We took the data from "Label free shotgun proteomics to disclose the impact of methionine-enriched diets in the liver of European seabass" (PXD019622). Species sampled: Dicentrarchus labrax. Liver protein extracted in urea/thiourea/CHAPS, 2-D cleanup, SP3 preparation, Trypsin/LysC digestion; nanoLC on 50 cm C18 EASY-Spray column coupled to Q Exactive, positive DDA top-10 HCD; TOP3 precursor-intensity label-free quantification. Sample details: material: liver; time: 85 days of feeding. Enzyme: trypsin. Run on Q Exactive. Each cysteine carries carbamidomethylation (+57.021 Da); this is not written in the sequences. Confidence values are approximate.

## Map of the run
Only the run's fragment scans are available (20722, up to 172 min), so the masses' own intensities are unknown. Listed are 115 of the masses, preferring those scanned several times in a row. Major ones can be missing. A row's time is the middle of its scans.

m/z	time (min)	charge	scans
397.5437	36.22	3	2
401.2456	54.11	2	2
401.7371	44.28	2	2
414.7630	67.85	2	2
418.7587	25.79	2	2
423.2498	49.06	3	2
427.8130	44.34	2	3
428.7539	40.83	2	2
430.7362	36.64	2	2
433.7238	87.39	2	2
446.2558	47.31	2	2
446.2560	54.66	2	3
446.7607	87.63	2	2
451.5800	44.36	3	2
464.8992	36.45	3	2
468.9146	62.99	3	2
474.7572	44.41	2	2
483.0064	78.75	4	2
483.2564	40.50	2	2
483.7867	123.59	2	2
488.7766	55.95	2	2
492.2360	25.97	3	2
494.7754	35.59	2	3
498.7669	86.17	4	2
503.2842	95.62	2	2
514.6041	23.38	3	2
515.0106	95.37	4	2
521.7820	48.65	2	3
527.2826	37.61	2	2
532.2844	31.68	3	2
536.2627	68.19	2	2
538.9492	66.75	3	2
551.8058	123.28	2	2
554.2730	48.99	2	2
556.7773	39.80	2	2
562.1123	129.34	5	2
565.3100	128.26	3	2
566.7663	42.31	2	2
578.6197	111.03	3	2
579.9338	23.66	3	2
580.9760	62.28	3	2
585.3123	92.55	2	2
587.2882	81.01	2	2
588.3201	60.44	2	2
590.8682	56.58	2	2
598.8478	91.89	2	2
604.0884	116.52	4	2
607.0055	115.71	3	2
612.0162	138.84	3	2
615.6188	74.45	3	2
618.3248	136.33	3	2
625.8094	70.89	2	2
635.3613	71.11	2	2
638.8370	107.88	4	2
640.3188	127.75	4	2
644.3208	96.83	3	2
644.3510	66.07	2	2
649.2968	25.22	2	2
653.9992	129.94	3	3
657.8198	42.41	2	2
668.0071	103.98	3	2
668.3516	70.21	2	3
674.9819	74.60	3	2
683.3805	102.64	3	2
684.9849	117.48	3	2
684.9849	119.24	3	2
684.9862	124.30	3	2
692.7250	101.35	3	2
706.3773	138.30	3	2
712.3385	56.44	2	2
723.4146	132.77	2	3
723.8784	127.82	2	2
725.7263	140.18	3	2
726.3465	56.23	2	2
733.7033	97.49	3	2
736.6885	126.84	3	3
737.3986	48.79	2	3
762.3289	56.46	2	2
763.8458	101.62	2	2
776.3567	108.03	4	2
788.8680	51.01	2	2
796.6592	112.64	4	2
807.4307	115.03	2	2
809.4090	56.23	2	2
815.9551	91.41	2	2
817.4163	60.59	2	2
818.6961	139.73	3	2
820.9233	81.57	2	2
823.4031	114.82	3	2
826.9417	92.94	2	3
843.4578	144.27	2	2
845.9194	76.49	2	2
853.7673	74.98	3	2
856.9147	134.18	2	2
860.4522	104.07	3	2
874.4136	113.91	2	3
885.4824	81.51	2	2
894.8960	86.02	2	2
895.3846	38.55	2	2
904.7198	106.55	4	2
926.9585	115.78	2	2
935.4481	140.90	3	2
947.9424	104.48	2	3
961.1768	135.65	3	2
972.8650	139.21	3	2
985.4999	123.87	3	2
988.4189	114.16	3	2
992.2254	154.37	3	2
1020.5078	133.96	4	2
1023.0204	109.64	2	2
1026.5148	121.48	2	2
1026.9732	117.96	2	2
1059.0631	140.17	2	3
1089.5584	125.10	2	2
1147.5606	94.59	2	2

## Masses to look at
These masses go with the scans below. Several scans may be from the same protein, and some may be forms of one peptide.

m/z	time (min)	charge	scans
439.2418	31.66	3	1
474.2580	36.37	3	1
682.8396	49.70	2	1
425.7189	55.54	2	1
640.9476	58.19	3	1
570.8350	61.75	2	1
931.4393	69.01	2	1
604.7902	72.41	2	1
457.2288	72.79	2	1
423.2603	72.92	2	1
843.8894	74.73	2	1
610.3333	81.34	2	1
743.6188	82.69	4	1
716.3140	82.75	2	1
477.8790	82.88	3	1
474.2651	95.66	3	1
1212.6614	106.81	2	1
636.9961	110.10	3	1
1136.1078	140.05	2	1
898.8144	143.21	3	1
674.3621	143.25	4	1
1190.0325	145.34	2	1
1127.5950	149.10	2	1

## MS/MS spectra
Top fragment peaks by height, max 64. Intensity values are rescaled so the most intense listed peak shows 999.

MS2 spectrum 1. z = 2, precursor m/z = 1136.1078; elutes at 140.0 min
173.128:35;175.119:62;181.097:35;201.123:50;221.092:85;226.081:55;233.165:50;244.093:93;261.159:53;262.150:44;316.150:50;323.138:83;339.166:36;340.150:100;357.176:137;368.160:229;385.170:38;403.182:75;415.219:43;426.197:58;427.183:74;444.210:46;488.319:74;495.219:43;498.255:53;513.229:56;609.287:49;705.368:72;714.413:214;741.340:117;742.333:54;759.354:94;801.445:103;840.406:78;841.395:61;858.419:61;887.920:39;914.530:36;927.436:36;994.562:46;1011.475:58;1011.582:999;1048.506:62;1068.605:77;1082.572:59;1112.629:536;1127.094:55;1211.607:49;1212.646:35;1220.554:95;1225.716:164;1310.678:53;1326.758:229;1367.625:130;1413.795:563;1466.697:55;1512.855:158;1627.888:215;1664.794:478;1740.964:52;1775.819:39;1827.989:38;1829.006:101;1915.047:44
Assigned peaks:
| m/z | ion |
|---|---|
| 175.119 | y1+ +R |
| 262.150 | y2+ +S |
| 488.319 | y4+ +II |
| 714.413 | y6+ +PE |
| 801.445 | y7+ +S |
| 914.530 | y8+ +L |
| 1011.582 | y9+ +P |
| 1112.629 | y10+ +T |
| 1225.716 | y11+ +L |
| 1326.758 | y12+ +T |
| 1413.795 | y13+ +S |
| 1512.855 | y14+ +V |
| 1627.888 | y15+ +D |
| 1740.964 | y16+ +L |
| 1827.989 | y17+ +S |
| 1915.047 | y18+ +S |
| 244.093 | b2+ +QD |
| 357.176 | b3+ +L |
| 444.210 | b4+ +S |
| 759.354 | b7+ +SLD |
| 858.419 | b8+ +V |
| 994.562 | y9-NH3+ |
| 226.081 | b2-H2O+ |
| 339.166 | b3-H2O+ |
| 340.150 | b3-NH3+ |
| 426.197 | b4-H2O+ |
| 427.183 | b4-NH3+ |
| 513.229 | b5-H2O+ |
| 741.340 | b7-H2O+ |
| 840.406 | b8-H2O+ |
| 841.395 | b8-NH3+ |
| 927.436 | b9-H2O+ |
| 1127.094 | precursor-H2O++ |
| 173.128 | internal-LS-CO |
| 201.123 | internal-LS |
| 316.150 | internal-DLS |
| 403.182 | internal-DLSS |
| 415.219 | internal-SLDV |
ID: QDLSSLDVSTLTPLSPEIISR - 99%

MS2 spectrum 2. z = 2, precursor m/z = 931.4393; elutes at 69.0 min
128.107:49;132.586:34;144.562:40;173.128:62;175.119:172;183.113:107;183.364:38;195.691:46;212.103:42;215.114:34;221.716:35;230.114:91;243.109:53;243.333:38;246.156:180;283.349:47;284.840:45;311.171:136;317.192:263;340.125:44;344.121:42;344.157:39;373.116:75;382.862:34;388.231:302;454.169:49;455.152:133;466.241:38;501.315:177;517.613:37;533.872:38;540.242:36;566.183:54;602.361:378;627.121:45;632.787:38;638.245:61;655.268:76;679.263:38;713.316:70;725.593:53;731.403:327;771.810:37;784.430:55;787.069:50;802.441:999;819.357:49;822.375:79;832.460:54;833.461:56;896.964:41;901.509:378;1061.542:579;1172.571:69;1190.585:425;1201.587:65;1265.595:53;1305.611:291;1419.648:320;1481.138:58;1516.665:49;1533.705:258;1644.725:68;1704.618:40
Assigned peaks:
| m/z | ion |
|---|---|
| 175.119 | y1+ +R |
| 246.156 | y2+ +A |
| 317.192 | y3+ +A |
| 388.231 | y4+ +A |
| 501.315 | y5+ +L |
| 602.361 | y6+ +T |
| 731.403 | y7+ +E |
| 802.441 | y8+ +A |
| 901.509 | y9+ +V |
| 1061.542 | y10+ +C |
| 1190.585 | y11+ +E |
| 1305.611 | y12+ +D |
| 1419.648 | y13+ +N |
| 1533.705 | y14+ +N |
| 784.430 | y8-H2O+ |
| 1172.571 | y11-H2O+ |
| 1516.665 | y14-NH3+ |
| 1644.725 | y15-NH3+ |
| 822.375 | y15-H2O++ |
| 183.113 | b2-H2O+ |
| 311.171 | b3-H2O+ |
| 540.242 | b5-NH3+ |
| 655.268 | b6-NH3+ |
| 173.128 | a2+ |
| 212.103 | internal-TQ-H2O |
| 215.114 | internal-QN-CO |
| 230.114 | internal-TQ |
| 243.109 | internal-QN |
| 344.121 | internal-NND |
| 344.157 | internal-TQN |
ID: VTQNNDECVAETLAAAR - 99%

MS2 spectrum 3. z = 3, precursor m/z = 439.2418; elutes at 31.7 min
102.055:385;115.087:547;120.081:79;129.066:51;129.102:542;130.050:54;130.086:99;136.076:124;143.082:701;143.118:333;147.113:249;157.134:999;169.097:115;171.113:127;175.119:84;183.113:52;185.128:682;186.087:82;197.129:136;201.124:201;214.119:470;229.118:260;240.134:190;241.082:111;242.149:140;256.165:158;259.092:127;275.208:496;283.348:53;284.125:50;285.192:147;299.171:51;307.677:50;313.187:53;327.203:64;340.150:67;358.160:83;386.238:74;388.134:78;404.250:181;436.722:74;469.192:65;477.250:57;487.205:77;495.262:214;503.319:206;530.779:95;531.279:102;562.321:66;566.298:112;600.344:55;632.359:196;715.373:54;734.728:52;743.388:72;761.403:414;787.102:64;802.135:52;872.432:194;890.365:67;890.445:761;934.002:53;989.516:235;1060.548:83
Assigned peaks:
| m/z | ion |
|---|---|
| 147.113 | y1+ +K |
| 275.208 | y2+ +K |
| 404.250 | y3+ +E |
| 503.319 | y4+ +V |
| 632.359 | y5+ +E |
| 761.403 | y6+ +E |
| 890.445 | y7+ +E |
| 989.516 | y8+ +V |
| 495.262 | y8++ |
| 1060.548 | y9+ +A |
| 530.779 | y9++ |
| 566.298 | y10++ +A |
| 185.128 | b2+ +LA |
| 256.165 | b3+ +A |
| 327.203 | b4+ +A |
| 129.102 | y1-H2O+ |
| 130.086 | y1-NH3+ |
| 386.238 | y3-H2O+ |
| 307.677 | y5-H2O++ |
| 743.388 | y6-H2O+ |
| 872.432 | y7-H2O+ |
| 436.722 | y7-H2O++ |
| 157.134 | a2+ |
| 115.087 | internal-AA-CO |
| 143.082 | internal-AA |
| 143.118 | internal-AV-CO |
| 171.113 | internal-AV |
| 201.124 | internal-VE-CO |
| 214.119 | internal-AAA |
| 229.118 | internal-VE |
| 241.082 | internal-EE-H2O |
| 242.149 | internal-AAV |
| 259.092 | internal-EE |
| 313.187 | internal-AAAV |
| 340.150 | internal-VEE-H2O |
| 358.160 | internal-VEE |
| 388.134 | internal-EEE |
| 487.205 | internal-VEEE |
| 102.055 | Imm-E |
| 531.279 | y9++ 13C |
ID: LAAAVEEEVEKK - 99%

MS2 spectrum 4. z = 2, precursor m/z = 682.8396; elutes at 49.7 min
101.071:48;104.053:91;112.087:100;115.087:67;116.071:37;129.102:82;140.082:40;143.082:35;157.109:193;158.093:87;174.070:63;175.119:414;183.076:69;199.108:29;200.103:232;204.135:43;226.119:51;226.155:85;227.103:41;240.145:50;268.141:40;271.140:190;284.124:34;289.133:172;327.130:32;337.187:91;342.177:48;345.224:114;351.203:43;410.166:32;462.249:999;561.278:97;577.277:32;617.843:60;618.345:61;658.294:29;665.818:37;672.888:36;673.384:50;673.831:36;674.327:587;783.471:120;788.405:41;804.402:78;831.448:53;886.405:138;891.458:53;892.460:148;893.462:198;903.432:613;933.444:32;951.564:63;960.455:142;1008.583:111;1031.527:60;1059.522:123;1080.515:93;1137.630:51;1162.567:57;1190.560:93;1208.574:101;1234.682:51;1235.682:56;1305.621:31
Assigned peaks:
| m/z | ion |
|---|---|
| 175.119 | y1+ +R |
| 462.249 | y4+ +GVM |
| 577.277 | y5+ +D |
| 804.402 | y7+ +NL |
| 933.444 | y8+ +E |
| 1080.515 | y9+ +F |
| 1208.574 | y10+ +Q |
| 561.278 | b4+ |
| 788.405 | b6+ +NL |
| 903.432 | b7+ +D |
| 960.455 | b8+ +G |
| 1059.522 | b9+ +V |
| 1190.560 | b10+ +M |
| 157.109 | y1-H2O+ |
| 158.093 | y1-NH3+ |
| 289.133 | y2-NH3+ |
| 268.141 | b2-NH3+ |
| 658.294 | b5-NH3+ |
| 886.405 | b7-NH3+ |
| 1031.527 | a9+ |
| 1162.567 | a10+ |
| 673.831 | precursor-H2O++ |
| 674.327 | precursor-NH3++ |
| 101.071 | Imm-Q |
| 104.053 | Imm-M |
| 112.087 | Imm-R-NH3 |
ID: RQFENLDGVMR - 99%

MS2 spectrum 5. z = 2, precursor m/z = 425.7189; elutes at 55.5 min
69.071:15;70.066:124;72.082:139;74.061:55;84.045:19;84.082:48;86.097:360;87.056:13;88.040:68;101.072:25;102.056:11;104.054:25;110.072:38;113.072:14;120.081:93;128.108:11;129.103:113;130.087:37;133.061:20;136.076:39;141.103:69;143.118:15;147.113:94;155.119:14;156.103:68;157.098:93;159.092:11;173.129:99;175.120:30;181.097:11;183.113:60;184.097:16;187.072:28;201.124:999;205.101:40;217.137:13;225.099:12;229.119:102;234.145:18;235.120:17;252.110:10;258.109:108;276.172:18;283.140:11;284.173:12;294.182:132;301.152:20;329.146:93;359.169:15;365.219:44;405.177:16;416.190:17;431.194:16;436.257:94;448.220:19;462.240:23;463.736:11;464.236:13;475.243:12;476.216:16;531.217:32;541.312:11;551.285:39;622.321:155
Assigned peaks:
| m/z | ion |
|---|---|
| 147.113 | y1+ +K |
| 294.182 | y2+ +F |
| 365.219 | y3+ +A |
| 436.257 | y4+ +A |
| 551.285 | y5+ +D |
| 622.321 | y6+ +A |
| 229.119 | b2+ +DI |
| 129.103 | y1-H2O+ |
| 130.087 | y1-NH3+ |
| 276.172 | y2-H2O+ |
| 88.040 | a1+ |
| 201.124 | a2+ |
| 187.072 | internal-AD |
| 258.109 | internal-ADA |
| 329.146 | internal-ADAA |
| 405.177 | internal-DAAF |
| 84.082 | Imm-K-NH3 |
| 86.097 | Imm-L/I |
| 120.081 | Imm-F |
ID: DIADAAFK - 99%

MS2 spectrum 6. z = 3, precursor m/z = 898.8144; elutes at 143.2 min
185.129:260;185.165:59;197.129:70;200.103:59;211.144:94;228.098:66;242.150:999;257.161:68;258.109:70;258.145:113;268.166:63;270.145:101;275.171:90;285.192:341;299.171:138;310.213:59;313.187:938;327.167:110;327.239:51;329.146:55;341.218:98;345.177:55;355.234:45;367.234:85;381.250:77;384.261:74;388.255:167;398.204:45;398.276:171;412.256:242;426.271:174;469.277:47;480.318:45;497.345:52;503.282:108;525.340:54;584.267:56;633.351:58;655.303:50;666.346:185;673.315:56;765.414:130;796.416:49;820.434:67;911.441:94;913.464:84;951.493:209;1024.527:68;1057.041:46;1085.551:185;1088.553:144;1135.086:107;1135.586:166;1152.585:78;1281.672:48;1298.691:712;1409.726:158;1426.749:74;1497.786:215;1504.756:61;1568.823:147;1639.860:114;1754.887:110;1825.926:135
Assigned peaks:
| m/z | ion |
|---|---|
| 275.171 | y2+ +QK |
| 388.255 | y3+ +L |
| 503.282 | y4+ +D |
| 666.346 | y5+ +Y |
| 765.414 | y6+ +V |
| 951.493 | y7+ +W |
| 1088.553 | y8+ +H |
| 1298.691 | y10+ +PL |
| 1426.749 | y11+ +Q |
| 1497.786 | y12+ +A |
| 1568.823 | y13+ +A |
| 1639.860 | y14+ +A |
| 820.434 | y14++ |
| 1754.887 | y15+ +D |
| 1825.926 | y16+ +A |
| 913.464 | y16++ |
| 1057.041 | y19++ +STV |
| 1085.551 | y20++ +G |
| 1135.086 | y21++ +V |
| 185.129 | b2+ +AI |
| 242.150 | b3+ +G |
| 313.187 | b4+ +A |
| 426.271 | b5+ +I |
| 525.340 | b6+ +V |
| 257.161 | y2-H2O+ |
| 258.145 | y2-NH3+ |
| 1281.672 | y10-NH3+ |
| 1409.726 | y11-NH3+ |
| 285.192 | a4+ |
| 398.276 | a5+ |
| 497.345 | a6+ |
| 200.103 | internal-AQ |
| 211.144 | internal-PL |
| 258.109 | internal-ADA |
| 329.146 | internal-ADAA |
| 341.218 | internal-GAIV |
| 345.177 | internal-VGST |
| 355.234 | internal-IGAI |
| 633.351 | internal-PLHWV |
| 796.416 | internal-PLHWVY |
| 1135.586 | y21++ 13C |
ID: AIGAIVGSTVADAAAQPLHWVYDLQK - 99%

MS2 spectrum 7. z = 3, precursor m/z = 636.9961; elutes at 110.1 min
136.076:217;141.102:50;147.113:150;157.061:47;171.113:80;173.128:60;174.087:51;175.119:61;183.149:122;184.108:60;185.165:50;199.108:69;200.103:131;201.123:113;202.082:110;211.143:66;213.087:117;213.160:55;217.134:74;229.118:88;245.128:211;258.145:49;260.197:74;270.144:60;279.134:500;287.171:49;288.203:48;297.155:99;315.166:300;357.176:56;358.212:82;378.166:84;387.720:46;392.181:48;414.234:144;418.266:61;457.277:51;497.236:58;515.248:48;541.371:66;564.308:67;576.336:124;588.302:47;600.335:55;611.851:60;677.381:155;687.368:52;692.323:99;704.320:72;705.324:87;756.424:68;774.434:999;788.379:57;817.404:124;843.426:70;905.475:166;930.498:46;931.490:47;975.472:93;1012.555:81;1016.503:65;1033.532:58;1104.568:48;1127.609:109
Assigned peaks:
| m/z | ion |
|---|---|
| 147.113 | y1+ +K |
| 260.197 | y2+ +I |
| 418.266 | y4+ +TG |
| 576.336 | y6+ +GT |
| 677.381 | y7+ +T |
| 774.434 | y8+ +P |
| 387.720 | y8++ |
| 905.475 | y9+ +M |
| 1033.532 | y10+ +Q |
| 1104.568 | y11+ +A |
| 202.082 | b2+ +NS |
| 315.166 | b3+ +L |
| 414.234 | b4+ +V |
| 692.323 | b6+ +YD |
| 201.123 | y4-NH3++ |
| 756.424 | y8-H2O+ |
| 1016.503 | y10-NH3+ |
| 297.155 | b3-H2O+ |
| 788.379 | b7-NH3+ |
| 174.087 | a2+ |
| 287.171 | a3+ |
| 171.113 | internal-GI |
| 185.165 | internal-LV-CO |
| 199.108 | internal-PT |
| 200.103 | internal-AQ |
| 213.160 | internal-LV |
| 229.118 | internal-DI |
| 357.176 | internal-PTGT |
| 378.166 | internal-VYD |
| 392.181 | internal-YDI |
| 515.248 | internal-PTGTTG |
| 136.076 | Imm-Y |
ID: NSLVYDIAQMPTGTTGIK - 99%

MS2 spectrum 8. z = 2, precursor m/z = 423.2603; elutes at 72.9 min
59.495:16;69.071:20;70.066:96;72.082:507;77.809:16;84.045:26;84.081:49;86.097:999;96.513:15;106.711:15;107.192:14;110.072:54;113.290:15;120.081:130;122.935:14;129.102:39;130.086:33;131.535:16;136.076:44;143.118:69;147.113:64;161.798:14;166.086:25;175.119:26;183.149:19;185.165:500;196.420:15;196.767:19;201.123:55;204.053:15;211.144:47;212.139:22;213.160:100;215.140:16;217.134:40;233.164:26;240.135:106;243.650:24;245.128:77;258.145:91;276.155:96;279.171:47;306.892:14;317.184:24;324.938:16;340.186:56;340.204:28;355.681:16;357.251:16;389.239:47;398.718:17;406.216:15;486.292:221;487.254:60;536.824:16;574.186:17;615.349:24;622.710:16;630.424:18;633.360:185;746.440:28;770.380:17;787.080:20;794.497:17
Assigned peaks:
| m/z | ion |
|---|---|
| 147.113 | y1+ +K |
| 276.155 | y2+ +E |
| 389.239 | y3+ +L |
| 486.292 | y4+ +P |
| 243.650 | y4++ |
| 633.360 | y5+ +F |
| 317.184 | y5++ |
| 746.440 | y6+ +I |
| 213.160 | b2+ +VI |
| 129.102 | y1-H2O+ |
| 130.086 | y1-NH3+ |
| 258.145 | y2-H2O+ |
| 615.349 | y5-H2O+ |
| 185.165 | a2+ |
| 183.149 | internal-PL-CO |
| 211.144 | internal-PL |
| 217.134 | internal-FP-CO |
| 245.128 | internal-FP |
| 340.186 | internal-PLE |
| 487.254 | internal-FPLE |
| 70.066 | Imm-P |
| 72.082 | Imm-V |
| 84.045 | Imm-E-H2O |
| 84.081 | Imm-K-NH3 |
| 86.097 | Imm-L/I |
| 120.081 | Imm-F |
ID: VIFPLEK - 99%

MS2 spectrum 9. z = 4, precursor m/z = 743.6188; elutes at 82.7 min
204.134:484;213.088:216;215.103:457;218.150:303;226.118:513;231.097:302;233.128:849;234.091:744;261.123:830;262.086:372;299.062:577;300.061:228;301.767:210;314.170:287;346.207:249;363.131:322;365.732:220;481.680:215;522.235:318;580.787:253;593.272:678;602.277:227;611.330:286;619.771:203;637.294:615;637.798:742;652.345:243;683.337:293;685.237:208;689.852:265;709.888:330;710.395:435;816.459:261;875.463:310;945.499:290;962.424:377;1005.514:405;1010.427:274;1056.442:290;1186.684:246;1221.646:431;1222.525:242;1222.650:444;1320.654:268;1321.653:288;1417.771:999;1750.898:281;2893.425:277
Assigned peaks:
| m/z | ion |
|---|---|
| 204.134 | y2+ +GK |
| 816.459 | y7+ |
| 945.499 | y8+ +E |
| 1221.646 | y10+ +YL |
| 611.330 | y10++ |
| 1417.771 | y12+ +PV |
| 875.463 | y15++ +FNA |
| 1005.514 | y17++ +PY |
| 262.086 | b2+ +CT |
| 363.131 | b3+ +T |
| 962.424 | b8+ |
| 652.345 | y11-NH3++ |
| 234.091 | a2+ |
| 522.235 | internal-PYFN |
| 593.272 | internal-PYFNA |
| 1222.650 | y10+ 13C |
ID: CTTEENKVPYFNAPVYLENKEQIGK - 90%

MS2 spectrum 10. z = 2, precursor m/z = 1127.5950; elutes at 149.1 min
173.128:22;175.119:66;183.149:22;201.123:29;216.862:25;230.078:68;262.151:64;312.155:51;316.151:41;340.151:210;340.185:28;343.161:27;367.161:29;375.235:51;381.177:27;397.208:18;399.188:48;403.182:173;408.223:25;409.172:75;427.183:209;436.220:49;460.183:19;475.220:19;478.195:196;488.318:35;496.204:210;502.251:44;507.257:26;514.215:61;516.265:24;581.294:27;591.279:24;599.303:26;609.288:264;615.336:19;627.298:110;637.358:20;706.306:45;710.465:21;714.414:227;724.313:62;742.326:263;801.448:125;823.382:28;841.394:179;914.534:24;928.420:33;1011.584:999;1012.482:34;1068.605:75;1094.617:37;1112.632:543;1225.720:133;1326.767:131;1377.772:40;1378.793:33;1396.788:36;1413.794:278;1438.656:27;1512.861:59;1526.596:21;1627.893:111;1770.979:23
Compared with scan 1, the neutral mass is about 17.03 Da lighter. Shared peaks include that scan's y8+, y9+, y10+, y11+, y12+, y13+, y14+ and y15+. Shifted by that mass: scan 1's b3+ to 340.151, b4+ to 427.183, b7+ to 742.326, b8+ to 841.394.
Assigned peaks:
| m/z | ion |
|---|---|
| 175.119 | y1+ +R |
| 262.151 | y2+ +S |
| 375.235 | y3+ +I |
| 488.318 | y4+ +I |
| 714.414 | y6+ +PE |
| 801.448 | y7+ +S |
| 914.534 | y8+ +L |
| 1011.584 | y9+ +P |
| 1112.632 | y10+ +T |
| 1225.720 | y11+ +L |
| 1326.767 | y12+ +T |
| 1413.794 | y13+ +S |
| 1512.861 | y14+ +V |
| 1627.893 | y15+ +D |
| 340.151 | b3+ +[Gln->pyro-Glu]-QDL |
| 427.183 | b4+ +S |
| 514.215 | b5+ +S |
| 627.298 | b6+ +L |
| 742.326 | b7+ +D |
| 841.394 | b8+ +V |
| 928.420 | b9+ +S |
| 1094.617 | y10-H2O+ |
| 409.172 | b4-H2O+ |
| 496.204 | b5-H2O+ |
| 609.288 | b6-H2O+ |
| 724.313 | b7-H2O+ |
| 823.382 | b8-H2O+ |
| 312.155 | a3+ |
| 399.188 | a4+ |
| 599.303 | a6+ |
| 173.128 | internal-LS-CO |
| 201.123 | internal-LS |
| 316.151 | internal-DLS |
| 340.185 | internal-PEI |
| 403.182 | internal-DLSS |
| 637.358 | internal-PLSPEI |
ID: [Gln->pyro-Glu]-QDLSSLDVSTLTPLSPEIISR - 99%

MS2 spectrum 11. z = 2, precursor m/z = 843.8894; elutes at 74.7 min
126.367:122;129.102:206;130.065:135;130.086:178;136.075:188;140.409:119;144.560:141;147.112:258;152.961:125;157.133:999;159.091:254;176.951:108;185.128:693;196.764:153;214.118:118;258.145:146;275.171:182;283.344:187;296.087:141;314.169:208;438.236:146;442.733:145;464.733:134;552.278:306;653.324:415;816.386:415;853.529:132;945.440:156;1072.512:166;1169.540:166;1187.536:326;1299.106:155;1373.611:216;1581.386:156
Assigned peaks:
| m/z | ion |
|---|---|
| 147.112 | y1+ +K |
| 275.171 | y2+ +Q |
| 438.236 | y3+ +Y |
| 552.278 | y4+ +N |
| 653.324 | y5+ +T |
| 816.386 | y6+ +Y |
| 1072.512 | y8+ +QQ |
| 1187.536 | y9+ +D |
| 1373.611 | y10+ +W |
| 185.128 | b2+ +AL |
| 314.169 | b3+ +E |
| 129.102 | y1-H2O+ |
| 130.086 | y1-NH3+ |
| 258.145 | y2-NH3+ |
| 157.133 | a2+ |
| 136.075 | Imm-Y |
| 159.091 | Imm-W |
ID: ALEWDQQYTNYQK - 99%

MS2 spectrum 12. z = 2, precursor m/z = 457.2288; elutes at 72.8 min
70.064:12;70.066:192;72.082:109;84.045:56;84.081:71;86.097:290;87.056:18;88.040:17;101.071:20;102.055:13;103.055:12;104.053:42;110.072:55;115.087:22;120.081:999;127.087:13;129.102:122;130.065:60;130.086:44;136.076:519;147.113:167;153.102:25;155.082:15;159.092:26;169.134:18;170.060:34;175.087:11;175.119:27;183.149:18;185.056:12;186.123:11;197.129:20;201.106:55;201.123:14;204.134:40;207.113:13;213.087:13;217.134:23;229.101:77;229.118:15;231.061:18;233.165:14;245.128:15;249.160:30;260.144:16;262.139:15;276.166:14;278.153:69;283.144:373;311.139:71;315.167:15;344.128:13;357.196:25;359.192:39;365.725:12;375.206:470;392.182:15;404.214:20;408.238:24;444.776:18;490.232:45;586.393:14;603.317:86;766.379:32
Assigned peaks:
| m/z | ion |
|---|---|
| 147.113 | y1+ +K |
| 278.153 | y2+ +M |
| 375.206 | y3+ +P |
| 490.232 | y4+ +D |
| 603.317 | y5+ +I |
| 766.379 | y6+ +Y |
| 311.139 | b2+ +FY |
| 129.102 | y1-H2O+ |
| 130.086 | y1-NH3+ |
| 260.144 | y2-H2O+ |
| 357.196 | y3-H2O+ |
| 283.144 | a2+ |
| 201.106 | internal-PM-CO |
| 201.123 | internal-ID-CO |
| 213.087 | internal-DP |
| 229.101 | internal-PM |
| 229.118 | internal-ID |
| 344.128 | internal-DPM |
| 392.182 | internal-YID |
| 70.066 | Imm-P |
| 84.081 | Imm-K-NH3 |
| 86.097 | Imm-L/I |
| 88.040 | Imm-D |
| 104.053 | Imm-M |
| 120.081 | Imm-F |
| 136.076 | Imm-Y |
ID: FYIDPMK - 99%

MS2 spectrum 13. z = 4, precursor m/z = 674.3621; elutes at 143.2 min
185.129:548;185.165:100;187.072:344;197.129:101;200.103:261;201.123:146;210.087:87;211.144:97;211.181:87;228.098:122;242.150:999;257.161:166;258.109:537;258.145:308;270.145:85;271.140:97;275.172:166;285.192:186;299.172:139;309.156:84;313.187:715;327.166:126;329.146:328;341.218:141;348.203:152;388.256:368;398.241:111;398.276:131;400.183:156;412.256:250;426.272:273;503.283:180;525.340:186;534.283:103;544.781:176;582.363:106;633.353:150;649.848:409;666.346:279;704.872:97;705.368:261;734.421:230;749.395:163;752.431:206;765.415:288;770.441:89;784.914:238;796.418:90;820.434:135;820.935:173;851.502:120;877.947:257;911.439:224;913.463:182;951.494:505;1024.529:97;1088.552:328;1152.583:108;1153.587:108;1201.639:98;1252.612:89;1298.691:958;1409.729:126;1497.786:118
The same neutral mass as scan 6, in a different charge state and at about the same time. Recurring here: that scan's y5+, y6+, y7+, y8+, y10+, y12+, y14++ and y16++.
Assigned peaks:
| m/z | ion |
|---|---|
| 275.172 | y2+ +QK |
| 388.256 | y3+ +L |
| 503.283 | y4+ +D |
| 666.346 | y5+ +Y |
| 765.415 | y6+ +V |
| 951.494 | y7+ +W |
| 1088.552 | y8+ +H |
| 544.781 | y8++ |
| 1201.639 | y9+ +L |
| 1298.691 | y10+ +P |
| 649.848 | y10++ |
| 1497.786 | y12+ +AQ |
| 749.395 | y12++ |
| 784.914 | y13++ +A |
| 820.434 | y14++ +A |
| 877.947 | y15++ +D |
| 913.463 | y16++ +A |
| 185.129 | b2+ +AI |
| 242.150 | b3+ +G |
| 313.187 | b4+ +A |
| 426.272 | b5+ +I |
| 525.340 | b6+ +V |
| 582.363 | b7+ +G |
| 770.441 | b9+ +ST |
| 257.161 | y2-H2O+ |
| 258.145 | y2-NH3+ |
| 1409.729 | y11-NH3+ |
| 704.872 | y11-H2O++ |
| 705.368 | y11-NH3++ |
| 752.431 | b9-H2O+ |
| 851.502 | b10-H2O+ |
| 285.192 | a4+ |
| 398.276 | a5+ |
| 187.072 | internal-AD |
| 200.103 | internal-AQ |
| 201.123 | internal-TV |
| 211.144 | internal-PL |
| 258.109 | internal-ADA |
| 271.140 | internal-AAQ |
| 329.146 | internal-ADAA |
| 341.218 | internal-GAIV |
| 348.203 | internal-PLH |
| 534.283 | internal-PLHW |
| 633.353 | internal-PLHWV |
| 796.418 | internal-PLHWVY |
| 820.935 | y14++ 13C |
ID: AIGAIVGSTVADAAAQPLHWVYDLQK - 99%

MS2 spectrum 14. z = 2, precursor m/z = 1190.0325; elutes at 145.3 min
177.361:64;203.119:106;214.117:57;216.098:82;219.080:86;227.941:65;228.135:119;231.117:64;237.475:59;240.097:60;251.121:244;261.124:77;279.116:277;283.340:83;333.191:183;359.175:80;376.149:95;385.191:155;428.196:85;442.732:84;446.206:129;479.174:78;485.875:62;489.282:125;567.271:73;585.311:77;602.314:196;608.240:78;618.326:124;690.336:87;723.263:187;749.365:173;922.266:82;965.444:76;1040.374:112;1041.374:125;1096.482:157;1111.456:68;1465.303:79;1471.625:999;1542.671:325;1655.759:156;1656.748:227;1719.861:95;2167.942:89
Assigned peaks:
| m/z | ion |
|---|---|
| 333.191 | y2+ +WK |
| 489.282 | y4+ +GV |
| 618.326 | y5+ +E |
| 749.365 | y6+ +M |
| 965.444 | y8+ +TD |
| 1096.482 | y9+ +M |
| 1471.625 | y12+ +PYD |
| 1542.671 | y13+ +A |
| 1655.759 | y14+ +L |
| 279.116 | b2+ +FM |
| 251.121 | a2+ |
| 216.098 | internal-QS |
| 219.080 | internal-SM |
| 228.135 | internal-VQ |
| 231.117 | internal-MV |
| 261.124 | internal-PY |
| 359.175 | internal-MVQ |
| 376.149 | internal-PYD |
| 446.206 | internal-MVQS |
| 608.240 | internal-PYDMT |
| 723.263 | internal-PYDMTD |
ID: FMVQSMLAPYDMTDMEGVWK - 99%

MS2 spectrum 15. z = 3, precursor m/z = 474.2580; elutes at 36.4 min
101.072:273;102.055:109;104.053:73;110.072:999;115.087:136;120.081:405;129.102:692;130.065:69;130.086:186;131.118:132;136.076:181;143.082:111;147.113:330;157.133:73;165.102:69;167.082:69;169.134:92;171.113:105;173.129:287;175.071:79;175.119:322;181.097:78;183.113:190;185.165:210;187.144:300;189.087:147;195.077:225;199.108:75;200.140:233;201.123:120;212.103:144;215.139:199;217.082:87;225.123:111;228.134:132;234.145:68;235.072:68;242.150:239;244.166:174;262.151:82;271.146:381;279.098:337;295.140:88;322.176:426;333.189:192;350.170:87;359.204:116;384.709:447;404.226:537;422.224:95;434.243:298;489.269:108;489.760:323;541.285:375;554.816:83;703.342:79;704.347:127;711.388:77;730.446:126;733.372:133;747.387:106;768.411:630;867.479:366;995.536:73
Assigned peaks:
| m/z | ion |
|---|---|
| 175.119 | y1+ +R |
| 262.151 | y2+ +S |
| 333.189 | y3+ +A |
| 404.226 | y4+ +A |
| 541.285 | y5+ +H |
| 271.146 | y5++ |
| 711.388 | y7+ +GI |
| 768.411 | y8+ +G |
| 384.709 | y8++ |
| 867.479 | y9+ +V |
| 434.243 | y9++ |
| 995.536 | y10+ +Q |
| 554.816 | y11++ +L |
| 212.103 | b2+ +NP |
| 489.269 | y10-H2O++ |
| 489.760 | y10-NH3++ |
| 195.077 | b2-NH3+ |
| 295.140 | b3-H2O+ |
| 115.087 | internal-AA-CO |
| 143.082 | internal-AA |
| 171.113 | internal-GI |
| 181.097 | internal-PT-H2O |
| 187.144 | internal-TL-CO |
| 199.108 | internal-PT |
| 200.140 | internal-QV-CO |
| 215.139 | internal-TL |
| 228.134 | internal-QV |
| 242.150 | internal-LQ |
| 101.072 | Imm-Q |
| 110.072 | Imm-H |
ID: NPTLQVGGIHAASR - 99%

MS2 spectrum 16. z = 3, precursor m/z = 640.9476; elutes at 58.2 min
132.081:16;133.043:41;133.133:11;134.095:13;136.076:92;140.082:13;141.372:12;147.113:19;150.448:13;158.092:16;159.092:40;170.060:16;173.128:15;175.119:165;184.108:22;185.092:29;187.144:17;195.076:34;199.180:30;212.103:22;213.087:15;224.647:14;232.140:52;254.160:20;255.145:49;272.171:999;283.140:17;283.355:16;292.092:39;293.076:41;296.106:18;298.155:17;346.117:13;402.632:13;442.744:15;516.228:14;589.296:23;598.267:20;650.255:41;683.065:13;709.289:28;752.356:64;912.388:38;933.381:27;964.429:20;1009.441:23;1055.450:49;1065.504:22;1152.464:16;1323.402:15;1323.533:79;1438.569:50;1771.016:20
Assigned peaks:
| m/z | ion |
|---|---|
| 175.119 | y1+ +R |
| 272.171 | y2+ +P |
| 589.296 | y5+ +TTD |
| 752.356 | y6+ +Y |
| 912.388 | y7+ +C |
| 598.267 | y9++ +PW |
| 212.103 | b2+ +NP |
| 1009.441 | b9+ |
| 158.092 | y1-NH3+ |
| 254.160 | y2-H2O+ |
| 255.145 | y2-NH3+ |
| 195.076 | b2-NH3+ |
| 709.289 | b7-NH3+ |
| 184.108 | a2+ |
| 185.092 | internal-PD-CO |
| 213.087 | internal-PD |
| 133.043 | Imm-C(cam) |
| 136.076 | Imm-Y |
| 159.092 | Imm-W |
ID: NPDGDRAPWCYTTDPR - 90%

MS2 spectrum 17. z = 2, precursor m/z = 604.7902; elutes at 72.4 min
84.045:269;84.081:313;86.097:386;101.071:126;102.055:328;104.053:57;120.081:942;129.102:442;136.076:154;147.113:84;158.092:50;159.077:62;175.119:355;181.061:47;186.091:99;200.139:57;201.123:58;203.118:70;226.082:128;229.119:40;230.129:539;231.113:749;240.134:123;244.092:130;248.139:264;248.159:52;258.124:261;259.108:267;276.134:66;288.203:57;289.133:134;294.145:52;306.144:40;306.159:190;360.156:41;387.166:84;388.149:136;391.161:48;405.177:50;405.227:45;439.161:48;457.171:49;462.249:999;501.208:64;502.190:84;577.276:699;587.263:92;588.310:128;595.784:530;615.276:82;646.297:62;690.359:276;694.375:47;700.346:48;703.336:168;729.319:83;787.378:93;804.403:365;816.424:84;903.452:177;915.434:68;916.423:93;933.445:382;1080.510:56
Relative to scan 4, this peptide measures about 156.10 Da lighter. Shared peaks include that scan's y1+, y4+, y5+, y7+, y8+ and y9+. Shifted by that mass: scan 4's b4+ to 405.177 (b3+ here).
Assigned peaks:
| m/z | ion |
|---|---|
| 175.119 | y1+ +R |
| 306.159 | y2+ +M |
| 405.227 | y3+ +V |
| 462.249 | y4+ +G |
| 577.276 | y5+ +D |
| 690.359 | y6+ +L |
| 804.403 | y7+ +N |
| 933.445 | y8+ +E |
| 1080.510 | y9+ +F |
| 276.134 | b2+ +QF |
| 405.177 | b3+ +E |
| 158.092 | y1-NH3+ |
| 289.133 | y2-NH3+ |
| 787.378 | y7-NH3+ |
| 915.434 | y8-H2O+ |
| 916.423 | y8-NH3+ |
| 258.124 | b2-H2O+ |
| 259.108 | b2-NH3+ |
| 387.166 | b3-H2O+ |
| 388.149 | b3-NH3+ |
| 501.208 | b4-H2O+ |
| 502.190 | b4-NH3+ |
| 615.276 | b5-NH3+ |
| 729.319 | b6-H2O+ |
| 101.071 | a1+ |
| 248.139 | a2+ |
| 595.784 | precursor-H2O++ |
| 201.123 | internal-LD-CO |
| 226.082 | internal-EN-H2O |
| 229.119 | internal-LD |
| 244.092 | internal-EN |
| 391.161 | internal-FEN |
| 84.045 | Imm-E-H2O |
| 86.097 | Imm-L/I |
| 102.055 | Imm-E |
| 104.053 | Imm-M |
| 120.081 | Imm-F |
ID: QFENLDGVMR - 99%

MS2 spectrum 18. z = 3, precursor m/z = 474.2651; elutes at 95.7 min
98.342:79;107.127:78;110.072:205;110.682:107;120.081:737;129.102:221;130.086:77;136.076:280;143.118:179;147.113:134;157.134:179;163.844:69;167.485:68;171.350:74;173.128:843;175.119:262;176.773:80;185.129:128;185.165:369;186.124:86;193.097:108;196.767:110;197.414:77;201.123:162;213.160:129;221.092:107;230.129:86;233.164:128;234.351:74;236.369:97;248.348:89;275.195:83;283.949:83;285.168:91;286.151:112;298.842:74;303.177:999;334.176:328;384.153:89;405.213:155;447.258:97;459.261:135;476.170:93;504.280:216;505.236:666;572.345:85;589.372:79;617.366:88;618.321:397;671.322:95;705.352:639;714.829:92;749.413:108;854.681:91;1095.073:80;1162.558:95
Assigned peaks:
| m/z | ion |
|---|---|
| 175.119 | y1+ +R |
| 303.177 | y2+ +Q |
| 505.236 | y4+ +SD |
| 618.321 | y5+ +L |
| 705.352 | y6+ +S |
| 213.160 | b2+ +LV |
| 617.366 | b6+ |
| 285.168 | y2-H2O+ |
| 286.151 | y2-NH3+ |
| 185.165 | a2+ |
| 589.372 | a6+ |
| 334.176 | internal-GYL |
| 405.213 | internal-GYLA |
| 447.258 | internal-YLAV |
| 136.076 | Imm-Y |
ID: LVGYLAVSLSDQR - 98%

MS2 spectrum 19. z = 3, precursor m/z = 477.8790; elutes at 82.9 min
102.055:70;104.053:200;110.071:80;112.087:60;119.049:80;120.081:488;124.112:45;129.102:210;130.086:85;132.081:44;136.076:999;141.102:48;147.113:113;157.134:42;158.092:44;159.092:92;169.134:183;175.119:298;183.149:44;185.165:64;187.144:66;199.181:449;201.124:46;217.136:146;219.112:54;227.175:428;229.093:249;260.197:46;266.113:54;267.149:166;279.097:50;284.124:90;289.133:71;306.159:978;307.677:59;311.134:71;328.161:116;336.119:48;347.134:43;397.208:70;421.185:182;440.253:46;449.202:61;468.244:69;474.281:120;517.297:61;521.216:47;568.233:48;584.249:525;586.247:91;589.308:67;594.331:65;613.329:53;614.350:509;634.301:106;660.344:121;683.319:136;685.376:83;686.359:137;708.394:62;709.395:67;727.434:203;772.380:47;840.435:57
Assigned peaks:
| m/z | ion |
|---|---|
| 175.119 | y1+ +R |
| 306.159 | y2+ +M |
| 421.185 | y3+ +D |
| 584.249 | y4+ +Y |
| 683.319 | y5+ +V |
| 229.093 | b2+ +NN |
| 328.161 | b3+ +V |
| 586.247 | b5+ +EE |
| 158.092 | y1-NH3+ |
| 289.133 | y2-NH3+ |
| 311.134 | b3-NH3+ |
| 568.233 | b5-H2O+ |
| 279.097 | internal-YD |
| 102.055 | Imm-E |
| 104.053 | Imm-M |
| 112.087 | Imm-R-NH3 |
| 136.076 | Imm-Y |
ID: NNVEEYVYDMR - 99%

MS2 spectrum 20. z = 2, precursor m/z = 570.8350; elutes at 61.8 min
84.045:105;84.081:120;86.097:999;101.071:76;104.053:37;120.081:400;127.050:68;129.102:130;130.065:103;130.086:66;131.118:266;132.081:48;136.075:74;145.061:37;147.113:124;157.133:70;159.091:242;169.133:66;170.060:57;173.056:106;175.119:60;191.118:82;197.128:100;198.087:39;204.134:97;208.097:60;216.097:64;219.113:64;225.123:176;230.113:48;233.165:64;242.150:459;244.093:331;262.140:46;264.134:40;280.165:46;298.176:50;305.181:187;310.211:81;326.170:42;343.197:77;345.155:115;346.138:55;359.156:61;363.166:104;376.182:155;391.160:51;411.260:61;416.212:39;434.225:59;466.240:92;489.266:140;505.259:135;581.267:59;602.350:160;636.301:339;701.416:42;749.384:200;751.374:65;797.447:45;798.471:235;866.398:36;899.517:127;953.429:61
Assigned peaks:
| m/z | ion |
|---|---|
| 147.113 | y1+ +K |
| 262.140 | y2+ +D |
| 376.182 | y3+ +N |
| 489.266 | y4+ +I |
| 602.350 | y5+ +L |
| 701.416 | y6+ +V |
| 798.471 | y7+ +P |
| 899.517 | y8+ +T |
| 242.150 | b2+ +LQ |
| 343.197 | b3+ +T |
| 129.102 | y1-H2O+ |
| 130.086 | y1-NH3+ |
| 359.156 | y3-NH3+ |
| 225.123 | b2-NH3+ |
| 326.170 | b3-NH3+ |
| 280.165 | internal-TPV-H2O |
| 298.176 | internal-TPV |
| 310.211 | internal-PVL |
| 411.260 | internal-TPVL |
| 84.045 | Imm-Q-NH3 |
| 84.081 | Imm-K-NH3 |
| 86.097 | Imm-L/I |
| 101.071 | Imm-Q |
ID: LQTPVLINDK - 99%

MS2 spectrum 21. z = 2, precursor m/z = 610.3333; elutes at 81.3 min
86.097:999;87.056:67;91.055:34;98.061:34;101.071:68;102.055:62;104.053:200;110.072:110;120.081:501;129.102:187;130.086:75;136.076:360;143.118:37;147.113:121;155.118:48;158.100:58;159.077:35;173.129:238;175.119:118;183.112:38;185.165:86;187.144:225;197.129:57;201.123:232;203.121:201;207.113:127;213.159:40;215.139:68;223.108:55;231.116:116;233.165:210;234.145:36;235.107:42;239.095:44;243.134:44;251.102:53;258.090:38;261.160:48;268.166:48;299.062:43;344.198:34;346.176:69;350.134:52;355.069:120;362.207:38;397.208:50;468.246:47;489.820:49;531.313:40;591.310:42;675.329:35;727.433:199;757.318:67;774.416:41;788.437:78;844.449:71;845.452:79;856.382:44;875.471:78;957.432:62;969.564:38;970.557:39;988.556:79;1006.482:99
Assigned peaks: nothing assigned
ID: unknown
Seems to contain ions of: LFTVNMDYSK, 2+, precursor 609.30. Ions: y1+ 147.113, y2+ 234.145, b2+ 261.160, b3+ 362.207, y3+ 397.208, y6+ 757.318, y7+ 856.382, y8+ 957.432

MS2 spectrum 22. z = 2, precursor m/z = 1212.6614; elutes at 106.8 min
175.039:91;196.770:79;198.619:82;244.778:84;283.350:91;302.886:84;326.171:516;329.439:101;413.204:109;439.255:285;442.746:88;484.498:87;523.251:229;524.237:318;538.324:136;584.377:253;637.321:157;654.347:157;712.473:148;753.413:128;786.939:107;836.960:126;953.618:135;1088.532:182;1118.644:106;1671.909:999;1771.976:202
Assigned peaks:
| m/z | ion |
|---|---|
| 584.377 | y5+ |
| 712.473 | y6+ +K |
| 953.618 | y9+ +AGL |
| 1671.909 | y16+ |
| 654.347 | b6+ |
| 753.413 | b7+ +V |
| 523.251 | b5-H2O+ |
| 524.237 | b5-NH3+ |
| 637.321 | b6-NH3+ |
| 326.171 | internal-PID |
| 413.204 | internal-SPID |
| 439.255 | internal-PIDI |
| 538.324 | internal-PIDIV |
ID: QSPIDIVPGQASYDAGLKPLNLK - 60%; or anything else - 40%

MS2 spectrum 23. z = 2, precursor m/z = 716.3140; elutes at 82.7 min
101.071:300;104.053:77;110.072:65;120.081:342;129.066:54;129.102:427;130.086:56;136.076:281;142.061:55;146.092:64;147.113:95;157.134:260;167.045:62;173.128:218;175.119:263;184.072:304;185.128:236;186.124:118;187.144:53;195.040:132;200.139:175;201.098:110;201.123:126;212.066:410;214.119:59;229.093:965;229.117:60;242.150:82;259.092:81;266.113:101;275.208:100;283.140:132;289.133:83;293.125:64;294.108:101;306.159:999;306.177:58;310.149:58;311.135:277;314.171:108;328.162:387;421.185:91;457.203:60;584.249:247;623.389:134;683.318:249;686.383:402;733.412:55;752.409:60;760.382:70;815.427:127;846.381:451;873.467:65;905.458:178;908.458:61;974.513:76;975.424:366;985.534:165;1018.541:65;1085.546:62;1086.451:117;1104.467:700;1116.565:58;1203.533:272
The same neutral mass as scan 19, at another charge and at about the same time. Shared peaks include scan 19's b2+, b3+, y1+, y2+, y3+, y4+ and y5+.
Assigned peaks:
| m/z | ion |
|---|---|
| 175.119 | y1+ +R |
| 306.159 | y2+ +M |
| 421.185 | y3+ +D |
| 584.249 | y4+ +Y |
| 683.318 | y5+ +V |
| 846.381 | y6+ +Y |
| 975.424 | y7+ +E |
| 1104.467 | y8+ +E |
| 1203.533 | y9+ +V |
| 229.093 | b2+ +NN |
| 328.162 | b3+ +V |
| 457.203 | b4+ +E |
| 289.133 | y2-NH3+ |
| 1086.451 | y8-H2O+ |
| 212.066 | b2-NH3+ |
| 310.149 | b3-H2O+ |
| 311.135 | b3-NH3+ |
| 201.098 | a2+ |
| 186.124 | internal-NV-CO |
| 201.123 | internal-VE-CO |
| 214.119 | internal-NV |
| 229.117 | internal-VE |
| 259.092 | internal-EE |
| 104.053 | Imm-M |
| 136.076 | Imm-Y |
ID: NNVEEYVYDMR - 99%

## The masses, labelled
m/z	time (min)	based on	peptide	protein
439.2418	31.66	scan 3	LAAAVEEEVEKK	S100 calcium binding protein U (A0A8C4GSZ8)
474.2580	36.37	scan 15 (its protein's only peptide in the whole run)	NPTLQVGGIHAASR	cldn2 (rests on one peptide)
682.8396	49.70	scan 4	RQFENLDGVMR	ftcd
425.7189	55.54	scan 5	DIADAAFK	ftcd
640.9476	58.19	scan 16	NPDGDRAPWCYTTDPR	plg
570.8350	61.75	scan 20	LQTPVLINDK	plg
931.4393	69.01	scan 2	VTQNNDECVAETLAAAR	Crystallin J1C (A0A8C4I4B9)
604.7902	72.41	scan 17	QFENLDGVMR	ftcd
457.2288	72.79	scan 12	FYIDPMK	gar1
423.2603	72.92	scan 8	VIFPLEK	dkc1
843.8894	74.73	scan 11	ALEWDQQYTNYQK	man2a2
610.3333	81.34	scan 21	not assigned	-
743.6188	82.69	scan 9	CTTEENKVPYFNAPVYLENKEQIGK	gar1
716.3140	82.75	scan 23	NNVEEYVYDMR	hspa4b
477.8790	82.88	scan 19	NNVEEYVYDMR	hspa4b
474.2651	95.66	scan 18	LVGYLAVSLSDQR	S100 calcium binding protein U (A0A8C4GSZ8)
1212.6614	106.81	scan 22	QSPIDIVPGQASYDAGLKPLNLK (uncertain)	Carbonic anhydrase (A0A8C4HQX5), if the peptide is right
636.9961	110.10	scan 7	NSLVYDIAQMPTGTTGIK	hspa4b
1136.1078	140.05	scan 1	QDLSSLDVSTLTPLSPEIISR	eif2s3
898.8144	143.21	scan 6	AIGAIVGSTVADAAAQPLHWVYDLQK	Crystallin J1C (A0A8C4I4B9)
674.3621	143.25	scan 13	AIGAIVGSTVADAAAQPLHWVYDLQK	Crystallin J1C (A0A8C4I4B9)
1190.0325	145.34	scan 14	FMVQSMLAPYDMTDMEGVWK	MSP domain-containing protein (A0A8C4H6X6)
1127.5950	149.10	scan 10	[Gln->pyro-Glu]-QDLSSLDVSTLTPLSPEIISR	eif2s3

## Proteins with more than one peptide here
- Scans 2, 6 and 13: 2 peptides of Crystallin J1C (A0A8C4I4B9). These scans cover residues 9-34 and 182-198 of its 315 residues.
- Scans 3 and 18: 2 peptides of S100 calcium binding protein U (A0A8C4GSZ8). These scans cover residues 160-172 and 309-320 of its 326 residues.
- Scans 4, 5 and 17: 3 peptides of Formimidoyltransferase-cyclodeaminase (ftcd, A0A8C4H032). These scans cover residues 387-397 and 509-516 of its 545 residues.
- Scans 7, 19 and 23: 2 peptides of Heat shock protein 4b (hspa4b, A0A8C4DUU6). These scans cover residues 85-102 and 632-642 of its 854 residues.
- Scans 9 and 12: 2 peptides of H/ACA ribonucleoprotein complex subunit (gar1, A0A8P4GJU3). These scans cover residues 83-107 and 139-145 of its 232 residues.
- Scans 16 and 20: 2 peptides of Plasminogen (plg, A0A8C4EPU0). These scans cover residues 432-447 and 681-690 of its 820 residues.